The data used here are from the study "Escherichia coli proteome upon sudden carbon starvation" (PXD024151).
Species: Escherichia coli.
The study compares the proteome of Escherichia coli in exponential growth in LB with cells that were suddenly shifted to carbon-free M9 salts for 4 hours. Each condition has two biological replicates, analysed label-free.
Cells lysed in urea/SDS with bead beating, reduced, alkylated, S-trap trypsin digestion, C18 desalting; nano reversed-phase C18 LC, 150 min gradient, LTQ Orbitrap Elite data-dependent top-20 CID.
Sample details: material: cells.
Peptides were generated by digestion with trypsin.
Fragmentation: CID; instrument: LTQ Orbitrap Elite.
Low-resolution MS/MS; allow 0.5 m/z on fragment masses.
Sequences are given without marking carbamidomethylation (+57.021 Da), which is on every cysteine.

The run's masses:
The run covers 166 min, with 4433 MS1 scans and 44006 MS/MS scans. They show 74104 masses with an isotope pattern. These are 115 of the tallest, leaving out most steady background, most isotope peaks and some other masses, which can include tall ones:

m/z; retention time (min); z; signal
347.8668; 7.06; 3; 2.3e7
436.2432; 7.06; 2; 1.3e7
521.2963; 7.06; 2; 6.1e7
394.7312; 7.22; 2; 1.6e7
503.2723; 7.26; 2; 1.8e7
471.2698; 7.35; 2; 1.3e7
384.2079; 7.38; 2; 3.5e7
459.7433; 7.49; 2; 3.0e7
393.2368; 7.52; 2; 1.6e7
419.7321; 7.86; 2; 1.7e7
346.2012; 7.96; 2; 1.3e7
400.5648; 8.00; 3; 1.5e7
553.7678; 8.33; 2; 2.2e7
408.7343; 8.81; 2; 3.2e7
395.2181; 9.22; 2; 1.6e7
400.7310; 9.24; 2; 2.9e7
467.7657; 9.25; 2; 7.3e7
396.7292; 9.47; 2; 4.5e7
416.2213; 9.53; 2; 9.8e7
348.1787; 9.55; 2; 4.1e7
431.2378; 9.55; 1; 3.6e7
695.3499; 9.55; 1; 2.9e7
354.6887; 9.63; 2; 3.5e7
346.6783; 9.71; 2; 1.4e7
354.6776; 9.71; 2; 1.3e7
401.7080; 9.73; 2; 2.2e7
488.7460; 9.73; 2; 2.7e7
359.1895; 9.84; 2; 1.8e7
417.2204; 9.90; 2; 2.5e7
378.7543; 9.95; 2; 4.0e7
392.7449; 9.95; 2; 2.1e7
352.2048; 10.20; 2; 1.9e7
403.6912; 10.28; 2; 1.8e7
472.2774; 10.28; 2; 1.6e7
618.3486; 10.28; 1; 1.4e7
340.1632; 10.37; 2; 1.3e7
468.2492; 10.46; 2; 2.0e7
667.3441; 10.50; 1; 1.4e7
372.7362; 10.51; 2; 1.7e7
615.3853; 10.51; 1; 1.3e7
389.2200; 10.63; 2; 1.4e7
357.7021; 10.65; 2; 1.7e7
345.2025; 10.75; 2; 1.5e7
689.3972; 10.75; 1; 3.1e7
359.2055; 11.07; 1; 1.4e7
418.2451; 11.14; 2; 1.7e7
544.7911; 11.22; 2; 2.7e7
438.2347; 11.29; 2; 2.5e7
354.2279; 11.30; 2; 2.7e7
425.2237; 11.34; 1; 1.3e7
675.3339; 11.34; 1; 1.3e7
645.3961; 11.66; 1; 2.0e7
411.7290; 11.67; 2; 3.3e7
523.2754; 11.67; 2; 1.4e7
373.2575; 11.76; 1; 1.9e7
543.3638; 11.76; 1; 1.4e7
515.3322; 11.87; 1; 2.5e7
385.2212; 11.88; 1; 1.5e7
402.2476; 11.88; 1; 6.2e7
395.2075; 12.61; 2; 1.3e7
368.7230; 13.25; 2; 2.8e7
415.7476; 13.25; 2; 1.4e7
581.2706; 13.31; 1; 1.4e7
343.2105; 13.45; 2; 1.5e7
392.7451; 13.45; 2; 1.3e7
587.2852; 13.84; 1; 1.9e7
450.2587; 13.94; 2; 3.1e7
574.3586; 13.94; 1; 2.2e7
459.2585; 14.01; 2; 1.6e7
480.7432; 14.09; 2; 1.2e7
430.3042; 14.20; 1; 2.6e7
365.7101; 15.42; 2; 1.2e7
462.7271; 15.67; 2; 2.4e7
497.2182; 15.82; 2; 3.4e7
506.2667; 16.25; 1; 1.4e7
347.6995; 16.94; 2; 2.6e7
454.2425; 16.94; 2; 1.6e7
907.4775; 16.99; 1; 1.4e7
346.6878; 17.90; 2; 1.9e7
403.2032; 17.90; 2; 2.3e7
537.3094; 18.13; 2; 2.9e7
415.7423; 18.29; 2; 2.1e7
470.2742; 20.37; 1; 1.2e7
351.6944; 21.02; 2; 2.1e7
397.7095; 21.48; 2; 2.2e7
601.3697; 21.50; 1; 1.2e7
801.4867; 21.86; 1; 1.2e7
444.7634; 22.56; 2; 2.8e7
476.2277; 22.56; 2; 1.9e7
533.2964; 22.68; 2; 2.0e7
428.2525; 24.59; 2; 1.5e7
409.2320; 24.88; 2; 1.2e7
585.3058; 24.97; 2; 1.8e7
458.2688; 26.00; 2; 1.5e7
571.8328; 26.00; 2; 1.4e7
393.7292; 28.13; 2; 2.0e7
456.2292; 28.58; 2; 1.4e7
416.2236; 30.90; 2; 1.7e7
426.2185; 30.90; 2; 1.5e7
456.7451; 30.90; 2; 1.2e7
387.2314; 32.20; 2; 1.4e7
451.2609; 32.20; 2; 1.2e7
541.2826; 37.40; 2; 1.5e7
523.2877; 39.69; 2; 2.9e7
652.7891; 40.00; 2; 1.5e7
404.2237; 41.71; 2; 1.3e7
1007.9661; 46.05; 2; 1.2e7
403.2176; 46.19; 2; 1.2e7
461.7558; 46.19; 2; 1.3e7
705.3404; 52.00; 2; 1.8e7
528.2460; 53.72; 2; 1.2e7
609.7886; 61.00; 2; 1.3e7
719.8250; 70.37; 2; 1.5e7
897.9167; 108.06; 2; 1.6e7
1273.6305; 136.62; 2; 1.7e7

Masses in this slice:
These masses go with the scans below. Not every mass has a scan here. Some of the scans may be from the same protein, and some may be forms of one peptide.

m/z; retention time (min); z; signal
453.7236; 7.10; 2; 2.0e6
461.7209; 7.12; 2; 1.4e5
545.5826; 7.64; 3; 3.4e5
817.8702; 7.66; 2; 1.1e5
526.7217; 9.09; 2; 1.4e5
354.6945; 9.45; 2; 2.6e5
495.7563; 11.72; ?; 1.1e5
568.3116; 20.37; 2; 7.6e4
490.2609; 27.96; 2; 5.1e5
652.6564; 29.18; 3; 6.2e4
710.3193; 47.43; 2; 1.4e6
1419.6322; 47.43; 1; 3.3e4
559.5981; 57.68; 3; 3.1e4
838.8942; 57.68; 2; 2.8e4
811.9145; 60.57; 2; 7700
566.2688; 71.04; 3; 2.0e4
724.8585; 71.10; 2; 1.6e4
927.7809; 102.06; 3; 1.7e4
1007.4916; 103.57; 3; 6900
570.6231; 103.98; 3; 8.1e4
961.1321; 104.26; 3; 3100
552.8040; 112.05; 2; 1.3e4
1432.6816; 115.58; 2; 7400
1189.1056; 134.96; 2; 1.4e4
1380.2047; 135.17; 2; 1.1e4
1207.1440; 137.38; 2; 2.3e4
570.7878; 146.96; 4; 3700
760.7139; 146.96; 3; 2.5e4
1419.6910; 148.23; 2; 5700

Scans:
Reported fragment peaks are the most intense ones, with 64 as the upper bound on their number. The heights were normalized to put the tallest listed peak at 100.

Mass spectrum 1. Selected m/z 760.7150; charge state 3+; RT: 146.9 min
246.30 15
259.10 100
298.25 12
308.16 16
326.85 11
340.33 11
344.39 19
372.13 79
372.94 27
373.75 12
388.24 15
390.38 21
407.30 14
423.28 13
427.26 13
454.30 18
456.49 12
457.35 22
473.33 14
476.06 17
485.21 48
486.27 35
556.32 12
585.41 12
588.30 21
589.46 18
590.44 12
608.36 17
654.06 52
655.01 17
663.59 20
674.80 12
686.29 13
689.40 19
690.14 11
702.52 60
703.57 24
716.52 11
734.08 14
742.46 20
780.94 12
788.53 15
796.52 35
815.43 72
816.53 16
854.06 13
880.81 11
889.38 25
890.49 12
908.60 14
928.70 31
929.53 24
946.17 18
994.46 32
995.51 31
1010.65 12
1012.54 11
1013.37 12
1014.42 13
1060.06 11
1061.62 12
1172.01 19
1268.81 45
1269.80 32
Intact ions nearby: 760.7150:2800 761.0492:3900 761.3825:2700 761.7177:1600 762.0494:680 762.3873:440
Marked peaks:
- 246.30: y2
- 388.24: y4
- 588.30: y6
- 702.52: y7
- 815.43: y8
- 928.70: y9
- 1268.81: y12
- 796.52: y15++
- 854.06: y16++
- 889.38: y17++
- 946.17: y18++
- 390.38: b3
- 689.40: b6
- 1012.54: b9
- 259.10: b2-H2O
- 556.32: b5-H2O
- 994.46: b9-H2O
- 780.94: b14-H2O++
- 703.57: y7 M+1
- 816.53: y8 M+1
- 1269.80: y12 M+1
Putative IDs:
  EM[+15.9949]LIADGIDPNELLNSLAAVK + a potassium ion in place of a proton (+37.956 Da) (site open)	90%
Protein: DNA-binding protein H-NS (hns, P0ACG0)

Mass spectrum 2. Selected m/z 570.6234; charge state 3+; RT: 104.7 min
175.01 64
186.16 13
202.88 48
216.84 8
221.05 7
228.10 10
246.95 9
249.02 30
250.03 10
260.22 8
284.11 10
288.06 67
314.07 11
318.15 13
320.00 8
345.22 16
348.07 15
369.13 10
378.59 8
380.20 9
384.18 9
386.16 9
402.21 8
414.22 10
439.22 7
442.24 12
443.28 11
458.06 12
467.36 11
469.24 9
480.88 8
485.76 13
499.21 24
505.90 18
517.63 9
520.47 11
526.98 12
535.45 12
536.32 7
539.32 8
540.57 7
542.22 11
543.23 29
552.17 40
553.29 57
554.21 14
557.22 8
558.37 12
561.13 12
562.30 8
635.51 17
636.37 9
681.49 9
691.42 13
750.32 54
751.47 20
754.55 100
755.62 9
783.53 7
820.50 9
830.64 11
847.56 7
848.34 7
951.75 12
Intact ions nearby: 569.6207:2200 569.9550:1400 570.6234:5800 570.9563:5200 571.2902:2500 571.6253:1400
Marked peaks:
- 260.22: y2
- 520.47: y4
- 635.51: y5
- 750.32: y6
- 754.55: y13++
- 202.88: b2
- 318.15: b3
- 288.06: b5++
- 847.56: b8
- 480.88: b9++
- 557.22: b5-H2O
- 175.01: a2
- 636.37: y5 M+1
- 751.47: y6 M+1
Putative IDs:
  AMDEQGKSLDDFLIK	99%
Protein: DNA-binding protein H-NS (hns, P0ACG0)

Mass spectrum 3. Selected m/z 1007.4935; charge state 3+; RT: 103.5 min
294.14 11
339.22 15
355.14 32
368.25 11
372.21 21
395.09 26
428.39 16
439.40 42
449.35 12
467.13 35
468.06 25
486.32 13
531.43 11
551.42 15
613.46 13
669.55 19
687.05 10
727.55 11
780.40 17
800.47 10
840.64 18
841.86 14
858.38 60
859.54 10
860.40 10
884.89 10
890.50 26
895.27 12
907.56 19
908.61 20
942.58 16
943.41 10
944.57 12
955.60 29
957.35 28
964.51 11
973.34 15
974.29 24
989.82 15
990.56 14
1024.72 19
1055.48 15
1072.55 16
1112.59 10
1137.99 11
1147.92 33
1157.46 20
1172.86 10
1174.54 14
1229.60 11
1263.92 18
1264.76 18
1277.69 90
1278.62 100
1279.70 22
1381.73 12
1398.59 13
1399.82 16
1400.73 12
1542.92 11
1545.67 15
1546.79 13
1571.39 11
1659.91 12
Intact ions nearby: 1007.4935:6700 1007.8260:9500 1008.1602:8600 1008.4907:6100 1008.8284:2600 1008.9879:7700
Marked peaks:
- 428.39: y3
- 890.50: y7
- 1277.69: y22++
- 368.25: b4
- 467.13: b5
- 1545.67: b15
- 449.35: b5-H2O
- 780.40: b8-H2O
- 727.55: y6 or b7
- 1147.92: y20++ or b21++
- 1546.79: b15 M+1
Putative IDs:
  [-17.0265]-QKGAVPYAYTANLGQPDEEDYDAIPRR	90%
Protein: Argininosuccinate synthase (argG, P0A6E4)

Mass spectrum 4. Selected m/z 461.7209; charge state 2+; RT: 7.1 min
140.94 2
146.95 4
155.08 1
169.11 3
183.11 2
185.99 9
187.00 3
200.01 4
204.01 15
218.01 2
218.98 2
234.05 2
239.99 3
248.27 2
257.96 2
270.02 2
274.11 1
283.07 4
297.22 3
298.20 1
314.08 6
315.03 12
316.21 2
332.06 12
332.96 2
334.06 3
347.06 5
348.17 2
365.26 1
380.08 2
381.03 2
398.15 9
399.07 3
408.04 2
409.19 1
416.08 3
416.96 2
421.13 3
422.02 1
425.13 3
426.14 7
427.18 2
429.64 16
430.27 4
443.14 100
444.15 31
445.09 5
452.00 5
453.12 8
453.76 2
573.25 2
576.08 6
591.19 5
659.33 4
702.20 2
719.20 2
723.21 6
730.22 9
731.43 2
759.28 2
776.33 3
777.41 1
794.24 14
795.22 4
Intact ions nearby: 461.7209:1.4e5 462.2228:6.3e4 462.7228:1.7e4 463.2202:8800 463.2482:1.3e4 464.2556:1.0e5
Marked peaks:
- 146.95: y1
- 204.01: y2
- 332.06: y3
- 576.08: y5
- 723.21: y6
- 794.24: y7
- 398.15: y7++
- 200.01: b2
- 347.06: b3
- 591.19: b5
- 719.20: b6
- 185.99: y2-H2O
- 314.08: y3-H2O
- 315.03: y3-NH3
- 443.14: y4-H2O
- 183.11: b2-NH3
- 444.15: y4-H2O M+1
- 795.22: y7 M+1
Putative IDs:
  KAM[+15.9949]DEQGK	99%
Protein: DNA-binding protein H-NS (hns, P0ACG0)

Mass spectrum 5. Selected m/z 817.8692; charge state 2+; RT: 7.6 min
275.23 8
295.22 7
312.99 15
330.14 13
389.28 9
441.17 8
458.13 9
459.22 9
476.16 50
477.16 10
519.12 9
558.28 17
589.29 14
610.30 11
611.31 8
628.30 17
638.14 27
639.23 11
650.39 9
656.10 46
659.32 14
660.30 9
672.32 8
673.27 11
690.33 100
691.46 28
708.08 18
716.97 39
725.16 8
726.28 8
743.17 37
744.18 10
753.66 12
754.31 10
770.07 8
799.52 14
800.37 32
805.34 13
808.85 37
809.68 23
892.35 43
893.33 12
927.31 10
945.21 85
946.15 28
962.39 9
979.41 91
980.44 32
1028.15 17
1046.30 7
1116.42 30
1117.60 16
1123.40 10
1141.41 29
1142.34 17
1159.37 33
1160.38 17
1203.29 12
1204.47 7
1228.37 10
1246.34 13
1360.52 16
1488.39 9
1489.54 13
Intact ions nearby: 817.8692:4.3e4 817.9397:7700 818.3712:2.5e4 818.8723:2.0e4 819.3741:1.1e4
Marked peaks:
- 275.23: y2
- 389.28: y3
- 476.16: y4
- 589.29: y5
- 690.33: y6
- 805.34: y7
- 892.35: y8
- 979.41: y9
- 1116.42: y10
- 659.32: y12++
- 716.97: y13++
- 519.12: b5
- 656.10: b6
- 743.17: b7
- 945.21: b9
- 1046.30: b10
- 1159.37: b11
- 1246.34: b12
- 1360.52: b13
- 1488.39: b14
- 458.13: y4-H2O
- 459.22: y4-NH3
- 672.32: y6-H2O
- 673.27: y6-NH3
- 962.39: y9-NH3
- 650.39: y12-H2O++
- 638.14: b6-H2O
- 725.16: b7-H2O
- 927.31: b9-H2O
- 1141.41: b11-H2O
- 1228.37: b12-H2O
- 808.85: prec-H2O++
- 477.16: y4 M+1
- 639.23: b6-H2O M+1
- 691.46: y6 M+1
- 744.18: b7 M+1
- 893.33: y8 M+1
- 946.15: b9 M+1
- 980.44: y9 M+1
- 1117.60: y10 M+1
- 1160.38: b11 M+1
Putative IDs:
  SDDNSHSSDTISNKK	99%
Protein: Magnesium and cobalt efflux protein CorC (corC, P0AE80)

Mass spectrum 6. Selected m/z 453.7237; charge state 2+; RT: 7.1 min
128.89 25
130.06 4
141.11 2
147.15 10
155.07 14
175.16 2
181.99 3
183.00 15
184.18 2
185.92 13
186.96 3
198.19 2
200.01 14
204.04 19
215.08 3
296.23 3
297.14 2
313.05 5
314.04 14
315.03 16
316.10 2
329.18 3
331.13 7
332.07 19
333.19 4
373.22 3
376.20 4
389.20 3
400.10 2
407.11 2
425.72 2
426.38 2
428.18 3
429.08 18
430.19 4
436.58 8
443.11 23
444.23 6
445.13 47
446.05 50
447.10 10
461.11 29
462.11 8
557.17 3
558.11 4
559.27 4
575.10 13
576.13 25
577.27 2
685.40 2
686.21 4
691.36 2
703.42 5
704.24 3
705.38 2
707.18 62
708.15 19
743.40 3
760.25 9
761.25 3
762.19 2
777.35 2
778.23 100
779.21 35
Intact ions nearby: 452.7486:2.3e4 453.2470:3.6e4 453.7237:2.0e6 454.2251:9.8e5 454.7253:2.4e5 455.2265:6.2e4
Compared with scan 4, the neutral mass is about 15.99 Da lighter. Shared peaks include scan 4's b2, y1, y2, y3 and y5. Shifted by that mass: that scan's b3 to 331.13, b5 to 575.10, y6 to 707.18, y7 to 778.23.
Marked peaks:
- 147.15: y1
- 204.04: y2
- 332.07: y3
- 461.11: y4
- 576.13: y5
- 707.18: y6
- 778.23: y7
- 200.01: b2
- 331.13: b3
- 446.05: b4
- 575.10: b5
- 760.25: b7
- 185.92: y2-H2O
- 315.03: y3-NH3
- 443.11: y4-H2O
- 181.99: b2-H2O
- 183.00: b2-NH3
- 313.05: b3-H2O
- 428.18: b4-H2O
- 429.08: b4-NH3
- 557.17: b5-H2O
- 686.21: b6-NH3
- 314.04: b3-NH3 or y3-H2O
- 430.19: b4-NH3 M+1
- 444.23: y4-H2O M+1
- 447.10: b4 M+1
- 462.11: y4 M+1
- 577.27: y5 M+1
- 708.15: y6 M+1
- 779.21: y7 M+1
Putative IDs:
  KAMDEQGK	99%
Protein: DNA-binding protein H-NS (hns, P0ACG0)

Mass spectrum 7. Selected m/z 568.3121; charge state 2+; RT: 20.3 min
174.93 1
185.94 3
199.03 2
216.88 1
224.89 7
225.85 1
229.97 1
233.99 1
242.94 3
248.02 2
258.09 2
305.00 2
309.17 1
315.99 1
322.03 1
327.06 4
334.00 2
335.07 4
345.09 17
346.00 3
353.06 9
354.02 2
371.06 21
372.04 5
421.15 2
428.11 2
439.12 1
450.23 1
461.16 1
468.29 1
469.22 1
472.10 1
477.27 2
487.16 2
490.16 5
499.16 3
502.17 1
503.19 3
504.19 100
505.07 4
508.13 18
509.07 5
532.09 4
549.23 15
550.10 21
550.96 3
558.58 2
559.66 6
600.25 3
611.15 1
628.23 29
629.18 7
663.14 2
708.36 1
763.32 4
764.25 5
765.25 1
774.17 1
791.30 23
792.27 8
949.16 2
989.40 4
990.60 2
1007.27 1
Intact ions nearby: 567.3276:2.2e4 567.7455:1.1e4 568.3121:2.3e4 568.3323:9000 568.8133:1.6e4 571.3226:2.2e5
Marked peaks:
- 248.02: y2
- 345.09: y3
- 508.13: y4
- 258.09: b2
- 428.11: b4
- 499.16: b5
- 628.23: b6
- 791.30: b7
- 989.40: b9
- 327.06: y3-H2O
- 600.25: a6
- 763.32: a7
- 509.07: y4 M+1
- 629.18: b6 M+1
- 792.27: b7 M+1
- 990.60: b9 M+1
Putative IDs:
  RTAVAEYPTK	99%
Protein: DNA gyrase subunit A (gyrA, P0AES4)

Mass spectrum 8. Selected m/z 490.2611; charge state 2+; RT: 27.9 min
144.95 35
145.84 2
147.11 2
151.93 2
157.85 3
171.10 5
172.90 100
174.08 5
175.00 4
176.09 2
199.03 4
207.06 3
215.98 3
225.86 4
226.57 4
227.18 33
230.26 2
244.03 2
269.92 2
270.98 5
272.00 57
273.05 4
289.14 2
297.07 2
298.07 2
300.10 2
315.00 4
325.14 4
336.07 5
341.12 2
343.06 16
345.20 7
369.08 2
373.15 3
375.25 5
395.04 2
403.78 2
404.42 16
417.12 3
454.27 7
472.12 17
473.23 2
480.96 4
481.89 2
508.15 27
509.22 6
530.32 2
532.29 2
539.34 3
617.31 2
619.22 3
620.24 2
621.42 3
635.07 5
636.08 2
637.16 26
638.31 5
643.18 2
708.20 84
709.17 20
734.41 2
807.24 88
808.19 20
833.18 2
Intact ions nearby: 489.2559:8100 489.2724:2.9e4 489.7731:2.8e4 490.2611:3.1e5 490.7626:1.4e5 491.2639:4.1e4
Compared with scan 7, the neutral mass is about 156.10 Da lighter. Recurring here: scan 7's y3 and y4. Moved by the same mass: that scan's b4 to 272.00 (b3 here), b5 to 343.06 (b4 here), b6 to 472.12 (b5 here), b7 to 635.07 (b6 here), b9 to 833.18 (b8 here).
Marked peaks:
- 147.11: y1
- 345.20: y3
- 508.15: y4
- 637.16: y5
- 708.20: y6
- 807.24: y7
- 404.42: y7++
- 172.90: b2
- 272.00: b3
- 343.06: b4
- 472.12: b5
- 635.07: b6
- 833.18: b8
- 619.22: y5-H2O
- 325.14: b4-H2O
- 144.95: a2
- 244.03: a3
- 473.23: b5 M+1
- 509.22: y4 M+1
- 636.08: b6 M+1
- 638.31: y5 M+1
- 709.17: y6 M+1
- 808.19: y7 M+1
Putative IDs:
  TAVAEYPTK	99%
Protein: DNA gyrase subunit A (gyrA, P0AES4)

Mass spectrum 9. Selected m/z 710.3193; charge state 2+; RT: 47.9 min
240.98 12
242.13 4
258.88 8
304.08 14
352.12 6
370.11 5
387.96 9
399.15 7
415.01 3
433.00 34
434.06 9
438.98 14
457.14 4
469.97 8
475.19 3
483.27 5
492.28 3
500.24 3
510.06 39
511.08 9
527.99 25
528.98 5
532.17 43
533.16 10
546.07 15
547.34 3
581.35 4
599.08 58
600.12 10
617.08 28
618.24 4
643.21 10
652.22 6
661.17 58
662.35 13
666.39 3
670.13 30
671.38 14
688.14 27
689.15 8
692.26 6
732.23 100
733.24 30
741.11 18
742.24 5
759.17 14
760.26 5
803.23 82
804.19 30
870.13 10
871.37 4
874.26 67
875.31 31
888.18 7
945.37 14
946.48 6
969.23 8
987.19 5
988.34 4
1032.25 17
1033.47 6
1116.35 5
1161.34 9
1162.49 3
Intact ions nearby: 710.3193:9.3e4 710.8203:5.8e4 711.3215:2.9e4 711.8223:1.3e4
Marked peaks:
- 304.08: y2
- 433.00: y3
- 532.17: y4
- 661.17: y5
- 732.23: y6
- 803.23: y7
- 874.26: y8
- 945.37: y9
- 1032.25: y10
- 1161.34: y11
- 581.35: y11++
- 258.88: b2
- 387.96: b3
- 546.07: b5
- 617.08: b6
- 688.14: b7
- 759.17: b8
- 888.18: b9
- 987.19: b10
- 1116.35: b11
- 415.01: y3-H2O
- 643.21: y5-H2O
- 240.98: b2-H2O
- 370.11: b3-H2O
- 457.14: b4-H2O
- 527.99: b5-H2O
- 599.08: b6-H2O
- 670.13: b7-H2O
- 741.11: b8-H2O
- 870.13: b9-H2O
- 969.23: b10-H2O
- 434.06: y3 M+1
- 528.98: b5-H2O M+1
- 533.16: y4 M+1
- 600.12: b6-H2O M+1
- 618.24: b6 M+1
- 662.35: y5 M+1
- 689.15: b7 M+1
- 733.24: y6 M+1
- 742.24: b8-H2O M+1
- 760.26: b8 M+1
- 804.19: y7 M+1
- 875.31: y8 M+1
- 946.48: y9 M+1
- 988.34: b10 M+1
- 1162.49: y11 M+1
Putative IDs:
  EEESAAAAEVEER	99%
Protein: DNA-binding protein H-NS (hns, P0ACG0)

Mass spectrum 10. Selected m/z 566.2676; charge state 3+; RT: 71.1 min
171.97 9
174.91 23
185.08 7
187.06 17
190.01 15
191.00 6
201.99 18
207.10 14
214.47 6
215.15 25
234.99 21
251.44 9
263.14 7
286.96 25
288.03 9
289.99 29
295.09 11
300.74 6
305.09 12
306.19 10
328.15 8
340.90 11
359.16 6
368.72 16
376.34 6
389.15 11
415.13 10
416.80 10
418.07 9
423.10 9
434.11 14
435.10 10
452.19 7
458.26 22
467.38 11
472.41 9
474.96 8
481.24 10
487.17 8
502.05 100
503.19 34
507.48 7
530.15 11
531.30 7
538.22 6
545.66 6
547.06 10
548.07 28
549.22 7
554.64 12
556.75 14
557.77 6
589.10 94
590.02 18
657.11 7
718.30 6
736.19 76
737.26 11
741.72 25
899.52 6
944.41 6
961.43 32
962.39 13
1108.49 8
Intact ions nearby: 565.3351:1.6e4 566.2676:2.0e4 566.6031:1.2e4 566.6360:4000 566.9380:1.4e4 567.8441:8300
Marked peaks:
- 174.91: y1
- 289.99: y2
- 502.05: y4
- 251.44: y4++
- 589.10: y5
- 295.09: y5++
- 736.19: y6
- 368.72: y6++
- 418.07: y7++
- 548.07: y10++
- 741.72: y13++
- 215.15: b2
- 474.96: b4
- 961.43: b9
- 481.24: b9++
- 1108.49: b10
- 554.64: b10++
- 718.30: y6-H2O
- 328.15: b3-H2O
- 545.66: b10-H2O++
- 187.06: a2
- 423.10: b8-NH3++ or b8-H2O++
- 503.19: y4 M+1
- 590.02: y5 M+1
- 737.26: y6 M+1
- 962.39: b9 M+1
Putative IDs:
  LTMEKGDSVFSPDDR	99%
Protein: Argininosuccinate synthase (argG, P0A6E4)

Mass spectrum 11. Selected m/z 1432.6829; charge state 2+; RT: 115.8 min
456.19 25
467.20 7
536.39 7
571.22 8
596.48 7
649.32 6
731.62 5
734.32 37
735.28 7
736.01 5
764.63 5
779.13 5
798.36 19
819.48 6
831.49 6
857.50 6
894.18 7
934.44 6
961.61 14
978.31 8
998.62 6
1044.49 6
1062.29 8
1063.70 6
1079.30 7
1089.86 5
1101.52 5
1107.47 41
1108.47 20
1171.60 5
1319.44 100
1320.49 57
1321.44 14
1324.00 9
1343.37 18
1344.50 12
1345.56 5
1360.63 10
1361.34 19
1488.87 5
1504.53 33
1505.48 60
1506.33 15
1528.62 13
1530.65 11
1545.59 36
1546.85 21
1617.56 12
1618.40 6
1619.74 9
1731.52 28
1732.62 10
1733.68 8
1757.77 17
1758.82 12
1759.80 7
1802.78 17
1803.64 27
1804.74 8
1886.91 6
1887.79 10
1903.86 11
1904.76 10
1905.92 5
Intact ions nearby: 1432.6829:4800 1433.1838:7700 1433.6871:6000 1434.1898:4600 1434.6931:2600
Compared with scan 3, the neutral mass is about 156.11 Da lighter. The peaks in common include that scan's b5 and b15. Moved by the same mass: that scan's y7 to 734.32 (y6 here).
Marked peaks:
- 456.19: y4
- 571.22: y5
- 734.32: y6
- 978.31: y8
- 1107.47: y9
- 1319.44: y11
- 1504.53: y13
- 1617.56: y14
- 1731.52: y15
- 1802.78: y16
- 1903.86: y17
- 467.20: b5
- 798.36: b8
- 961.61: b9
- 1062.29: b10
- 1360.63: b13
- 1545.59: b15
- 1757.77: b17
- 1886.91: b18
- 831.49: y7-H2O
- 857.50: y15-H2O++
- 1044.49: b10-H2O
- 1528.62: b15-NH3
- 536.39: a6
- 735.28: y6 M+1
- 1108.47: y9 M+1
- 1320.49: y11 M+1
- 1618.40: y14 M+1
- 1732.62: y15 M+1
- 1758.82: b17 M+1
- 1904.76: y17 M+1
Putative IDs:
  [-17.0265]-QKGAVPYAYTANLGQPDEEDYDAIPR	99%
Protein: Argininosuccinate synthase (argG, P0A6E4)

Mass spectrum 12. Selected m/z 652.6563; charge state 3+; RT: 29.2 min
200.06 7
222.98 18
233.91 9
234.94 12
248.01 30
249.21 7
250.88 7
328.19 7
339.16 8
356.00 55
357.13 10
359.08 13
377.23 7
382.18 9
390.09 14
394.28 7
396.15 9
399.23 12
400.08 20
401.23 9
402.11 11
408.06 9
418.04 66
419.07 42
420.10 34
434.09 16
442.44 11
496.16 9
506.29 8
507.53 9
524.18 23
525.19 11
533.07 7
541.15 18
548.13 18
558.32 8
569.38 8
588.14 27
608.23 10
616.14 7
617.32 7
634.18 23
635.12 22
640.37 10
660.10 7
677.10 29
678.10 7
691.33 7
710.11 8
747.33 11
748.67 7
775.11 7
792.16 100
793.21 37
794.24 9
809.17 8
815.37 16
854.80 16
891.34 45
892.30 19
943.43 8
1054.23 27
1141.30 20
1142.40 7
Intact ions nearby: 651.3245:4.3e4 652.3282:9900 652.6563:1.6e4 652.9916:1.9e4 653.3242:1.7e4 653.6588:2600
Marked peaks:
- 248.01: y2
- 377.23: y3
- 434.09: y4
- 548.13: y5
- 677.10: y6
- 792.16: y7
- 891.34: y8
- 1054.23: y9
- 1141.30: y10
- 943.43: y16++
- 200.06: b2
- 356.00: b3
- 524.18: b5
- 815.37: b7
- 408.06: b7++
- 533.07: b9++
- 640.37: b11++
- 854.80: b15++
- 359.08: y3-H2O
- 660.10: y6-NH3
- 775.11: y7-NH3
- 634.18: b6-H2O
- 328.19: a3
- 339.16: y6++ or b3-NH3
- 357.13: b3 M+1
- 525.19: b5 M+1
- 678.10: y6 M+1
- 793.21: y7 M+1
- 892.30: y8 M+1
- 1142.40: y10 M+1
Putative IDs:
  AQRPAKYSYVDENGETK	99%
Protein: DNA-binding protein H-NS (hns, P0ACG0)

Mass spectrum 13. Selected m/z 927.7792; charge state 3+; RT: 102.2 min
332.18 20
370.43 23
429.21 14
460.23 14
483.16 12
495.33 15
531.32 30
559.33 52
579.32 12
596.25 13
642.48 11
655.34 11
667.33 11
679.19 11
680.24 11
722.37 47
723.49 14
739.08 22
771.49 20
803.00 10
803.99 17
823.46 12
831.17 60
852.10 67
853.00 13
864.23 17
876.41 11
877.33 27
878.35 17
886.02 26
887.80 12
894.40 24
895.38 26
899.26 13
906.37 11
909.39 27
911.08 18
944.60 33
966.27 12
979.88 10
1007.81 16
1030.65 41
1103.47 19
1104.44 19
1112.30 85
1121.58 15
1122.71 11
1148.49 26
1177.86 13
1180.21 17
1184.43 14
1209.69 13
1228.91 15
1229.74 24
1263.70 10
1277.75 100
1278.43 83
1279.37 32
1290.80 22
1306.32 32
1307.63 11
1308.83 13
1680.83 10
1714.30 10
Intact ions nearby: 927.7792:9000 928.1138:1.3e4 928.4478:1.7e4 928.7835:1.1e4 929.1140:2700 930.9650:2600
Marked peaks:
- 1263.70: y10
- 831.17: y14++
- 887.80: y15++
- 944.60: y16++
- 979.88: y17++
- 1030.65: y18++
- 1112.30: y19++
- 1228.91: y21++
- 1277.75: y22++
- 852.10: y22+++
- 559.33: b6
- 722.37: b7
- 823.46: b8
- 894.40: b9
- 1121.58: b11
- 1177.86: b22++
- 876.41: b9-H2O
- 460.23: a5
- 531.32: a6
- 723.49: b7 M+1
- 1122.71: b11 M+1
Putative IDs:
  GAVPYAYTANLGQPDEEDYDAIPRR	90%
Protein: Argininosuccinate synthase (argG, P0A6E4)

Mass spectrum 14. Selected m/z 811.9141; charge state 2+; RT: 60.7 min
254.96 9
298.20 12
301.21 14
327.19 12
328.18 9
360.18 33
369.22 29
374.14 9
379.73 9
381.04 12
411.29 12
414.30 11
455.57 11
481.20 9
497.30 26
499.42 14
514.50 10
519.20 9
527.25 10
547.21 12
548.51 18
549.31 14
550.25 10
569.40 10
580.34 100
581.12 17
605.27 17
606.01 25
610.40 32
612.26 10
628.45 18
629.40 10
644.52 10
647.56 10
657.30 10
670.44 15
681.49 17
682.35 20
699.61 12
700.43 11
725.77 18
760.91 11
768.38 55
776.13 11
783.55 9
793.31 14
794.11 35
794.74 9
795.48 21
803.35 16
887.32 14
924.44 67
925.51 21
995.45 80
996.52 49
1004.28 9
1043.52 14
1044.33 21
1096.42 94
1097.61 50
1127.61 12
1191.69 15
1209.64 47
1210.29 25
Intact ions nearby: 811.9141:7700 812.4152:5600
Marked peaks:
- 360.18: y3
- 580.34: y5
- 924.44: y8
- 995.45: y9
- 1096.42: y10
- 1209.64: y11
- 605.27: y11++
- 783.55: y15++
- 301.21: b4
- 414.30: b5
- 527.25: b6
- 628.45: b7
- 1043.52: b11
- 610.40: b7-H2O
- 629.40: b7 M+1
- 925.51: y8 M+1
- 996.52: y9 M+1
- 1097.61: y10 M+1
Putative IDs:
  GDGAILTATQN[+0.9840]GYGKR	98%
Protein: DNA gyrase subunit A (gyrA, P0AES4)

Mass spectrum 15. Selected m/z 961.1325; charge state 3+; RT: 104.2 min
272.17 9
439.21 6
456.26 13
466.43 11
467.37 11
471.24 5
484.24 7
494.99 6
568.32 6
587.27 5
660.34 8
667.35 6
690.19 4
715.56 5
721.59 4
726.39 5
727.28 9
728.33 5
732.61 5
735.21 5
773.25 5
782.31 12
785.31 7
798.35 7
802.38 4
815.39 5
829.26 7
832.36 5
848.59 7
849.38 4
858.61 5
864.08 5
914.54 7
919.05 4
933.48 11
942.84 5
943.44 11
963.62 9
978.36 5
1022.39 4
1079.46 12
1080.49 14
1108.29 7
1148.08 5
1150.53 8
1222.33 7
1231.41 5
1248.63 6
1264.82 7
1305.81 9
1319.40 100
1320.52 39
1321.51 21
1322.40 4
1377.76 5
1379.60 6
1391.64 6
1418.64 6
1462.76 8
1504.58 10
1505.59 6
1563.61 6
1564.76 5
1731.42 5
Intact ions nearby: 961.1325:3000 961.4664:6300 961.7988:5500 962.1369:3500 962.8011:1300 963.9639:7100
Against scan 11, the neutral mass is about 17.02 Da heavier. The peaks in common include scan 11's y4, y11 and y13. Shifted by that mass: scan 11's b5 to 484.24, b8 to 815.39, b10 to 1079.46, b13 to 1377.76.
Marked peaks:
- 272.17: y2
- 456.26: y4
- 1222.33: y10
- 1319.40: y11
- 660.34: y11++
- 1504.58: y13
- 484.24: b5
- 815.39: b8
- 1079.46: b10
- 1150.53: b11
- 1377.76: b13
- 782.31: b15++
- 1305.81: b24++
- 439.21: y4-NH3
- 832.36: y7-NH3
- 726.39: b7-H2O
- 727.28: b7-NH3
- 798.35: b8-NH3
- 943.44: b18-H2O++ or y17-H2O++
- 728.33: b7-NH3 M+1
- 1320.52: y11 M+1
- 1505.59: y13 M+1
Putative IDs:
  QKGAVPYAYTANLGQPDEEDYDAIPR	99%
Protein: Argininosuccinate synthase (argG, P0A6E4)

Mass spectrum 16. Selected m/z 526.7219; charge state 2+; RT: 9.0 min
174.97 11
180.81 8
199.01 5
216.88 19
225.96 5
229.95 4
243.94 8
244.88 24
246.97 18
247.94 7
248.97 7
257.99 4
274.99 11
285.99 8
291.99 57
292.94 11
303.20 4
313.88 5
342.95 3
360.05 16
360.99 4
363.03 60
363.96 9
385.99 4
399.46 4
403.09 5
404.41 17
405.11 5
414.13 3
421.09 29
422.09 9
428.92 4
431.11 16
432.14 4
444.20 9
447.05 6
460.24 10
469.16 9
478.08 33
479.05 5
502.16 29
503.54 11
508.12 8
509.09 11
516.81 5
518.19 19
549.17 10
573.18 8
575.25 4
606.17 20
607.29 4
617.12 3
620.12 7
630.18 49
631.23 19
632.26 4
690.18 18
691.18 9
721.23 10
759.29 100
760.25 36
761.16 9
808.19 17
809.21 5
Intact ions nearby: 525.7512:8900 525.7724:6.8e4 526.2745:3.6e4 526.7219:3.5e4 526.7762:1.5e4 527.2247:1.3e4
Marked peaks:
- 174.97: y1
- 363.03: y3
- 478.08: y4
- 606.17: y5
- 721.23: y6
- 808.19: y7
- 469.16: y8++
- 244.88: b2
- 447.05: b4
- 575.25: b5
- 690.18: b6
- 313.88: b3-H2O
- 428.92: b4-H2O
- 216.88: a2
- 363.96: y3 M+1
- 479.05: y4 M+1
- 607.29: y5 M+1
- 691.18: b6 M+1
- 809.21: y7 M+1
Putative IDs:
  DESDKDGMR	99%
Protein: DNA gyrase subunit A (gyrA, P0AES4)

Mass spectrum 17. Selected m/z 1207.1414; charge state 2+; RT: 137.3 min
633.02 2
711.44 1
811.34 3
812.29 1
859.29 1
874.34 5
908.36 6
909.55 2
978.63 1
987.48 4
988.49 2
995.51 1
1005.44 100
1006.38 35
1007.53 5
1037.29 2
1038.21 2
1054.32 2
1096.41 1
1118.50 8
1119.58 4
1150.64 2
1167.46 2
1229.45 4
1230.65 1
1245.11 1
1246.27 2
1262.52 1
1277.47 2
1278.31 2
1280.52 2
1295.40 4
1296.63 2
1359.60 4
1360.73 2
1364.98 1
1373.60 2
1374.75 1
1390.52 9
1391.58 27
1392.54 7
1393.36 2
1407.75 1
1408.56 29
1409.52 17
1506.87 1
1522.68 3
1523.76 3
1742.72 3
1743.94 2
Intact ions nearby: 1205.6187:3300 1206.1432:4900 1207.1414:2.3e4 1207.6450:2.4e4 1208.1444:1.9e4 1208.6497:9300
Marked peaks:
- 811.34: y7
- 908.36: y8
- 1005.44: y9
- 1118.50: y10
- 1359.60: y12
- 1522.68: y13
- 1742.72: y15
- 1167.46: b10
- 1295.40: b11
- 1408.56: b12
- 987.48: y9-H2O
- 1229.45: y11-NH3
- 874.34: b8-NH3
- 1037.29: b9-NH3
- 1277.47: b11-H2O
- 1390.52: b12-H2O
- 1391.58: b12-NH3
- 812.29: y7 M+1
- 909.55: y8 M+1
- 1006.38: y9 M+1
- 1119.58: y10 M+1
- 1360.73: y12 M+1
- 1392.54: b12-NH3 M+1
- 1409.52: b12 M+1
- 1523.76: y13 M+1
Putative IDs:
  QALTEQGYYLQLPPPPEDLLK	90%
Protein: Protein YcgL (ycgL, P0AB45)

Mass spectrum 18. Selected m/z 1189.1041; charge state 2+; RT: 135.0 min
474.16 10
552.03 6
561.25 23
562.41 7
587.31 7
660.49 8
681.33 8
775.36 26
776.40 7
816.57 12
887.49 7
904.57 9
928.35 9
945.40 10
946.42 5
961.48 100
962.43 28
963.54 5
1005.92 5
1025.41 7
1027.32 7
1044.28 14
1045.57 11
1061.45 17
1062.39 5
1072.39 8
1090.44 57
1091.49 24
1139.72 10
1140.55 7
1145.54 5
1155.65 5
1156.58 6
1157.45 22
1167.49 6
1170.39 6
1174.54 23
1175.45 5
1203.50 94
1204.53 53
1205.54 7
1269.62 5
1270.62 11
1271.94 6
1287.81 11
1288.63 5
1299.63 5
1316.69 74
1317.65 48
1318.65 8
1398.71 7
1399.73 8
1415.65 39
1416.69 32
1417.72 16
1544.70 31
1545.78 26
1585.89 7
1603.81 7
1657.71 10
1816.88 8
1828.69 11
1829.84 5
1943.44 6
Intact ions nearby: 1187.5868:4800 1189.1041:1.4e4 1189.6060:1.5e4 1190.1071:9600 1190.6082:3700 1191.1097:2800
Marked peaks:
- 474.16: y4
- 561.25: y5
- 660.49: y6
- 775.36: y7
- 904.57: y8
- 961.48: y9
- 1090.44: y10
- 1203.50: y11
- 1316.69: y12
- 1415.65: y13
- 1544.70: y14
- 1657.71: y15
- 1828.69: y17
- 962.43: b9
- 1061.45: b10
- 1174.54: b11
- 1287.81: b12
- 1816.88: b17
- 887.49: y8-NH3
- 1072.39: y10-H2O
- 1299.63: y12-NH3
- 945.40: b9-NH3
- 1156.58: b11-H2O
- 1157.45: b11-NH3
- 1269.62: b12-H2O
- 1270.62: b12-NH3
- 1399.73: b13-NH3
- 562.41: y5 M+1
- 776.40: y7 M+1
- 946.42: b9-NH3 M+1
- 963.54: b9 M+1
- 1062.39: b10 M+1
- 1091.49: y10 M+1
- 1175.45: b11 M+1
- 1204.53: y11 M+1
- 1288.63: b12 M+1
- 1317.65: y12 M+1
- 1545.78: y14 M+1
- 1829.84: y17 M+1
Putative IDs:
  FVSTNGNLEVILEGEDVSGEIR	99%
Protein: Cytidylate kinase (cmk, P0A6I2)

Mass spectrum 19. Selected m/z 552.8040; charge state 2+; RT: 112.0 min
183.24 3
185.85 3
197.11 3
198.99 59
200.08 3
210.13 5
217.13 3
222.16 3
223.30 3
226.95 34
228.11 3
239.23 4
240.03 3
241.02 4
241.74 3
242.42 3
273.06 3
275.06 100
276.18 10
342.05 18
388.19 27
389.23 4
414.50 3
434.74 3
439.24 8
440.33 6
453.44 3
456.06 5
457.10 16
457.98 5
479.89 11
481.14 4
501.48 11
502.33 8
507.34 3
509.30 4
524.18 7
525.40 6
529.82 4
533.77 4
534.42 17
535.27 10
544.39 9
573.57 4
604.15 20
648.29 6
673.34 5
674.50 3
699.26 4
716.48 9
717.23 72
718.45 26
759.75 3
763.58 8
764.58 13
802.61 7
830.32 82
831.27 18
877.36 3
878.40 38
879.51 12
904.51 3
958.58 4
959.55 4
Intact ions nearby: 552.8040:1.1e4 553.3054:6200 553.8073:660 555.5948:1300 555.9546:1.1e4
Marked peaks:
- 275.06: y2
- 388.19: y3
- 648.29: y5
- 878.40: y7
- 226.95: b2
- 342.05: b3
- 457.10: b4
- 604.15: b5
- 717.23: b6
- 830.32: b7
- 479.89: b8++
- 699.26: b6-H2O
- 198.99: a2
- 389.23: y3 M+1
- 457.98: b4 M+1
- 831.27: b7 M+1
- 879.51: y7 M+1
Putative IDs:
  [+26.0157]-SLDDFLIKQ	80%
  something else	20%
Protein: DNA-binding protein H-NS (hns, P0ACG0), if the peptide is right

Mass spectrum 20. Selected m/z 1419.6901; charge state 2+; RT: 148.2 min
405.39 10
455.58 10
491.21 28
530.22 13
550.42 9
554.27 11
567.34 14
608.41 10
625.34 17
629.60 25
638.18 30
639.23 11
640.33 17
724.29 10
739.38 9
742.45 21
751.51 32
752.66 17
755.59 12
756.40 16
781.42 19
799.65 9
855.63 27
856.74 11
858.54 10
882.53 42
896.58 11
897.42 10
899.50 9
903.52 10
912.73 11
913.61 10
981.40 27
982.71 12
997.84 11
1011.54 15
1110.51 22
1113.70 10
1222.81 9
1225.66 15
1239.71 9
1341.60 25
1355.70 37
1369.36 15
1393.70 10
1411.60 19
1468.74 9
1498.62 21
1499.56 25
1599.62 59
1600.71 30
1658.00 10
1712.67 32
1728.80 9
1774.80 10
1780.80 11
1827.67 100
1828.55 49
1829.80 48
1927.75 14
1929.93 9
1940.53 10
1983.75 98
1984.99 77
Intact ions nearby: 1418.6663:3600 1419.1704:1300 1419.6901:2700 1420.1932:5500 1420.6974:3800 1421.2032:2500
Marked peaks:
- 491.21: y5
- 638.18: y6
- 751.51: y7
- 882.53: y8
- 981.40: y9
- 1110.51: y10
- 1225.66: y11
- 1411.60: y13
- 1498.62: y14
- 1599.62: y15
- 1712.67: y16
- 1827.67: y17
- 1983.75: y19
- 742.45: b7
- 855.63: b8
- 1011.54: b10
- 1239.71: b12
- 1728.80: b17
- 724.29: b7-H2O
- 639.23: y6 M+1
- 752.66: y7 M+1
- 856.74: b8 M+1
- 1499.56: y14 M+1
- 1600.71: y15 M+1
- 1828.55: y17 M+1
Putative IDs:
  LVDGDELIGVDLTSGEDEVMLFSAEGK	99%
Protein: DNA gyrase subunit A (gyrA, P0AES4)

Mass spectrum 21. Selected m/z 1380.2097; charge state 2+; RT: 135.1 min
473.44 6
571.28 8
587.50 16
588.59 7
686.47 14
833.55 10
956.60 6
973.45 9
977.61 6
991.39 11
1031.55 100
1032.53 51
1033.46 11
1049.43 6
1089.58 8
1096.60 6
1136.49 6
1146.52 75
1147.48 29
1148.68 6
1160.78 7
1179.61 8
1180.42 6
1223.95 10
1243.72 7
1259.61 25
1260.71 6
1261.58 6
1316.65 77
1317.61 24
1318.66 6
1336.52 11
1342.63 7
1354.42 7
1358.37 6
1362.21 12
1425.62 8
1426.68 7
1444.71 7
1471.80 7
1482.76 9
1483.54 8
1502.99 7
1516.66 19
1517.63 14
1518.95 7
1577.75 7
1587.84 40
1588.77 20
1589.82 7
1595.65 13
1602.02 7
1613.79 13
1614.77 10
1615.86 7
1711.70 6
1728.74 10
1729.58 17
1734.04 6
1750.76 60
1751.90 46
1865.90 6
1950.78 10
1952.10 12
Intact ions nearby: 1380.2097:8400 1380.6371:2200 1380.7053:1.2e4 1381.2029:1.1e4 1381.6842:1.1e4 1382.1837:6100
Marked peaks:
- 473.44: y5
- 587.50: y6
- 686.47: y7
- 833.55: y8
- 1031.55: y10
- 1146.52: y11
- 1259.61: y12
- 1316.65: y13
- 1516.66: y15
- 1587.84: y16
- 1750.76: y17
- 1950.78: y19
- 1243.72: b12
- 1613.79: b16
- 1728.74: b17
- 991.39: b10-H2O
- 1354.42: b13-H2O
- 1425.62: b14-H2O
- 1482.76: b15-H2O
- 1595.65: b16-H2O
- 1711.70: b17-NH3
- 588.59: y6 M+1
- 1032.53: y10 M+1
- 1147.48: y11 M+1
- 1260.71: y12 M+1
- 1317.61: y13 M+1
- 1426.68: b14-H2O M+1
- 1517.63: y15 M+1
- 1588.77: y16 M+1
- 1614.77: b16 M+1
- 1751.90: y17 M+1
Putative IDs:
  TTTTAM[+15.9949]VSSIYAEAGLDPTFVNGGLVK	90%
Protein: UDP-N-acetylmuramate--L-alanine ligase (murC, P17952)

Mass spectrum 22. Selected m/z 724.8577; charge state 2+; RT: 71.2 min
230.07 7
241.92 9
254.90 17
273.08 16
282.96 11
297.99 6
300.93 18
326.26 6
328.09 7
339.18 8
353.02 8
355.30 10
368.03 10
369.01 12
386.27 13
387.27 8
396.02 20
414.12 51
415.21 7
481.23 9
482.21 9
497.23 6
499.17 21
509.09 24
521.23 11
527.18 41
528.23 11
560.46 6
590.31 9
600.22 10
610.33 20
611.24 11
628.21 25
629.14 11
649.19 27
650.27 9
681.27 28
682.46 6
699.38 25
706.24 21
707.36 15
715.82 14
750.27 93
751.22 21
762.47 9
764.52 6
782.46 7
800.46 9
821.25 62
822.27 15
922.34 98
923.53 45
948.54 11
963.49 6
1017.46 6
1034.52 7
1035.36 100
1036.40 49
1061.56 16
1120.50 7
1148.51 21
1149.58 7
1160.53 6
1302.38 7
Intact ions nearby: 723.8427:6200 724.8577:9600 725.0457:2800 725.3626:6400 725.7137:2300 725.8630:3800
Relative to scan 14, this peptide measures about 174.11 Da lighter. Recurring here: that scan's b4, b5, b6 and b7. Moved by the same mass: that scan's y8 to 750.27 (y7 here), y9 to 821.25 (y8 here), y10 to 922.34 (y9 here), y11 to 1035.36 (y10 here).
Marked peaks:
- 521.23: y5
- 649.19: y6
- 750.27: y7
- 821.25: y8
- 922.34: y9
- 1035.36: y10
- 1148.51: y11
- 230.07: b3
- 300.93: b4
- 414.12: b5
- 527.18: b6
- 628.21: b7
- 699.38: b8
- 800.46: b9
- 1302.38: b14
- 1017.46: y10-H2O
- 282.96: b4-H2O
- 396.02: b5-H2O
- 509.09: b6-H2O
- 681.27: b8-H2O
- 782.46: b9-H2O
- 273.08: a4
- 499.17: a6
- 600.22: a7
- 610.33: y12++ or b7-H2O
- 715.82: prec-H2O++
- 415.21: b5 M+1
- 528.23: b6 M+1
- 629.14: b7 M+1
- 650.27: y6 M+1
- 682.46: b8-H2O M+1
- 751.22: y7 M+1
- 822.27: y8 M+1
- 923.53: y9 M+1
- 1036.40: y10 M+1
- 1149.58: y11 M+1
Putative IDs:
  GDGAILTATQN[-17.0265]GYGK	65%
  GDGAILTATQ[-17.0265]NGYGK	5%
  something else	30%
Protein: DNA gyrase subunit A (gyrA, P0AES4), if the peptide is right

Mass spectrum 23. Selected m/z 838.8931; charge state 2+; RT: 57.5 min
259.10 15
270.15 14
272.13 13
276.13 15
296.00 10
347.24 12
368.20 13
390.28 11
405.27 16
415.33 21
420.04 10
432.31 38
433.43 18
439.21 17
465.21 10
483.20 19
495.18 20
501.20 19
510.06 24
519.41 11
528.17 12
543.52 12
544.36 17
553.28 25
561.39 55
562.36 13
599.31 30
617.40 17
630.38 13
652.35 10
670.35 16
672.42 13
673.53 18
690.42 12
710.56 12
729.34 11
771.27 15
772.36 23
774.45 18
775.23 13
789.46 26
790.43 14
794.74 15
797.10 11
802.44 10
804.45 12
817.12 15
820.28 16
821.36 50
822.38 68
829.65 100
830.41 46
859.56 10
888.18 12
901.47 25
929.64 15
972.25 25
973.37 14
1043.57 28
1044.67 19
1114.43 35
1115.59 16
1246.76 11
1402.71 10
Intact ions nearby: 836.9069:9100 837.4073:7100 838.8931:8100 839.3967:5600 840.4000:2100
Relative to scan 9, the neutral mass is about 257.15 Da heavier. Recurring here: scan 9's b2 and b6. Shifted by that mass: scan 9's y2 to 561.39 (y4 here), y3 to 690.42 (y5 here), y4 to 789.46 (y6 here).
Marked peaks:
- 276.13: y2
- 432.31: y3
- 561.39: y4
- 690.42: y5
- 789.46: y6
- 774.45: y14++
- 259.10: b2
- 617.40: b6
- 415.33: y3-NH3
- 544.36: y4-NH3
- 672.42: y5-H2O
- 772.36: y6-NH3
- 901.47: y7-NH3
- 1043.57: y9-NH3
- 528.17: b5-H2O
- 599.31: b6-H2O
- 670.35: b7-H2O
- 829.65: prec-H2O++
- 562.36: y4 M+1
- 790.43: y6 M+1
- 1044.67: y9-NH3 M+1
Putative IDs:
  EEESAAAAEVEERTR	99%
Protein: DNA-binding protein H-NS (hns, P0ACG0)

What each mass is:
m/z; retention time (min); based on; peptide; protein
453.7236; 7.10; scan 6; KAMDEQGK; hns
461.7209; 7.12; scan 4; KAM[+15.9949]DEQGK; hns
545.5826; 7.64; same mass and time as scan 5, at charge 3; SDDNSHSSDTISNKK; corC
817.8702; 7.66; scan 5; SDDNSHSSDTISNKK; corC
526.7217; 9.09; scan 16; DESDKDGMR; gyrA
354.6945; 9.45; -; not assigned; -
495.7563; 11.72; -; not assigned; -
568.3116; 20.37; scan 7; RTAVAEYPTK; gyrA
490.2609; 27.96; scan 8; TAVAEYPTK; gyrA
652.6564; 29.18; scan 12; AQRPAKYSYVDENGETK; hns
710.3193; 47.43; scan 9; EEESAAAAEVEER; hns
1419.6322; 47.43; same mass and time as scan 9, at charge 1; EEESAAAAEVEER; hns
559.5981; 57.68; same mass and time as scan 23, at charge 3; EEESAAAAEVEERTR; hns
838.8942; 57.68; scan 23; EEESAAAAEVEERTR; hns
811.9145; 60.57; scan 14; GDGAILTATQN[+0.9840]GYGKR; gyrA
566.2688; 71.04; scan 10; LTMEKGDSVFSPDDR; argG
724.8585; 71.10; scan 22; GDGAILTATQN[-17.0265]GYGK (uncertain); gyrA, if the peptide is right
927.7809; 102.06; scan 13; GAVPYAYTANLGQPDEEDYDAIPRR; argG
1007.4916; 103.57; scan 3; [-17.0265]-QKGAVPYAYTANLGQPDEEDYDAIPRR; argG
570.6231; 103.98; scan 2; AMDEQGKSLDDFLIK; hns
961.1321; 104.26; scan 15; QKGAVPYAYTANLGQPDEEDYDAIPR; argG
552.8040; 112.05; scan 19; [+26.0157]-SLDDFLIKQ (uncertain); hns, if the peptide is right
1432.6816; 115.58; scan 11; [-17.0265]-QKGAVPYAYTANLGQPDEEDYDAIPR; argG
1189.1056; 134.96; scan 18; FVSTNGNLEVILEGEDVSGEIR; cmk
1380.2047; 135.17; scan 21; TTTTAM[+15.9949]VSSIYAEAGLDPTFVNGGLVK; murC
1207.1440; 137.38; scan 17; QALTEQGYYLQLPPPPEDLLK; ycgL
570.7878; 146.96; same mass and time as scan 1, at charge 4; EM[+15.9949]LIADGIDPNELLNSLAAVK with a potassium ion in place of a proton (+37.956 Da); the site is not settled; hns
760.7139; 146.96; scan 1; EM[+15.9949]LIADGIDPNELLNSLAAVK and a potassium ion in place of a proton (+37.956 Da), position not fixed by the fragments; hns
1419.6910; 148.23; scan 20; LVDGDELIGVDLTSGEDEVMLFSAEGK; gyrA

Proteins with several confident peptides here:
- Scans 1, 2, 4, 6, 9, 12 and 23: 6 peptides of DNA-binding protein H-NS (hns, P0ACG0). These scans cover residues 42-56, 63-83, 91-107 and 121-136 of its 137 residues. Scan 19 may belong here too.
- Scans 3, 10, 11, 13 and 15: 4 peptides of Argininosuccinate synthase (argG, P0A6E4). These scans cover residues 33-59 and 387-401 of its 447 residues.
- Scans 7, 8, 14, 16 and 20: 5 peptides of DNA gyrase subunit A (gyrA, P0AES4). These scans cover residues 294-302, 676-702 and 740-764 of its 875 residues. Scan 22 may belong here too.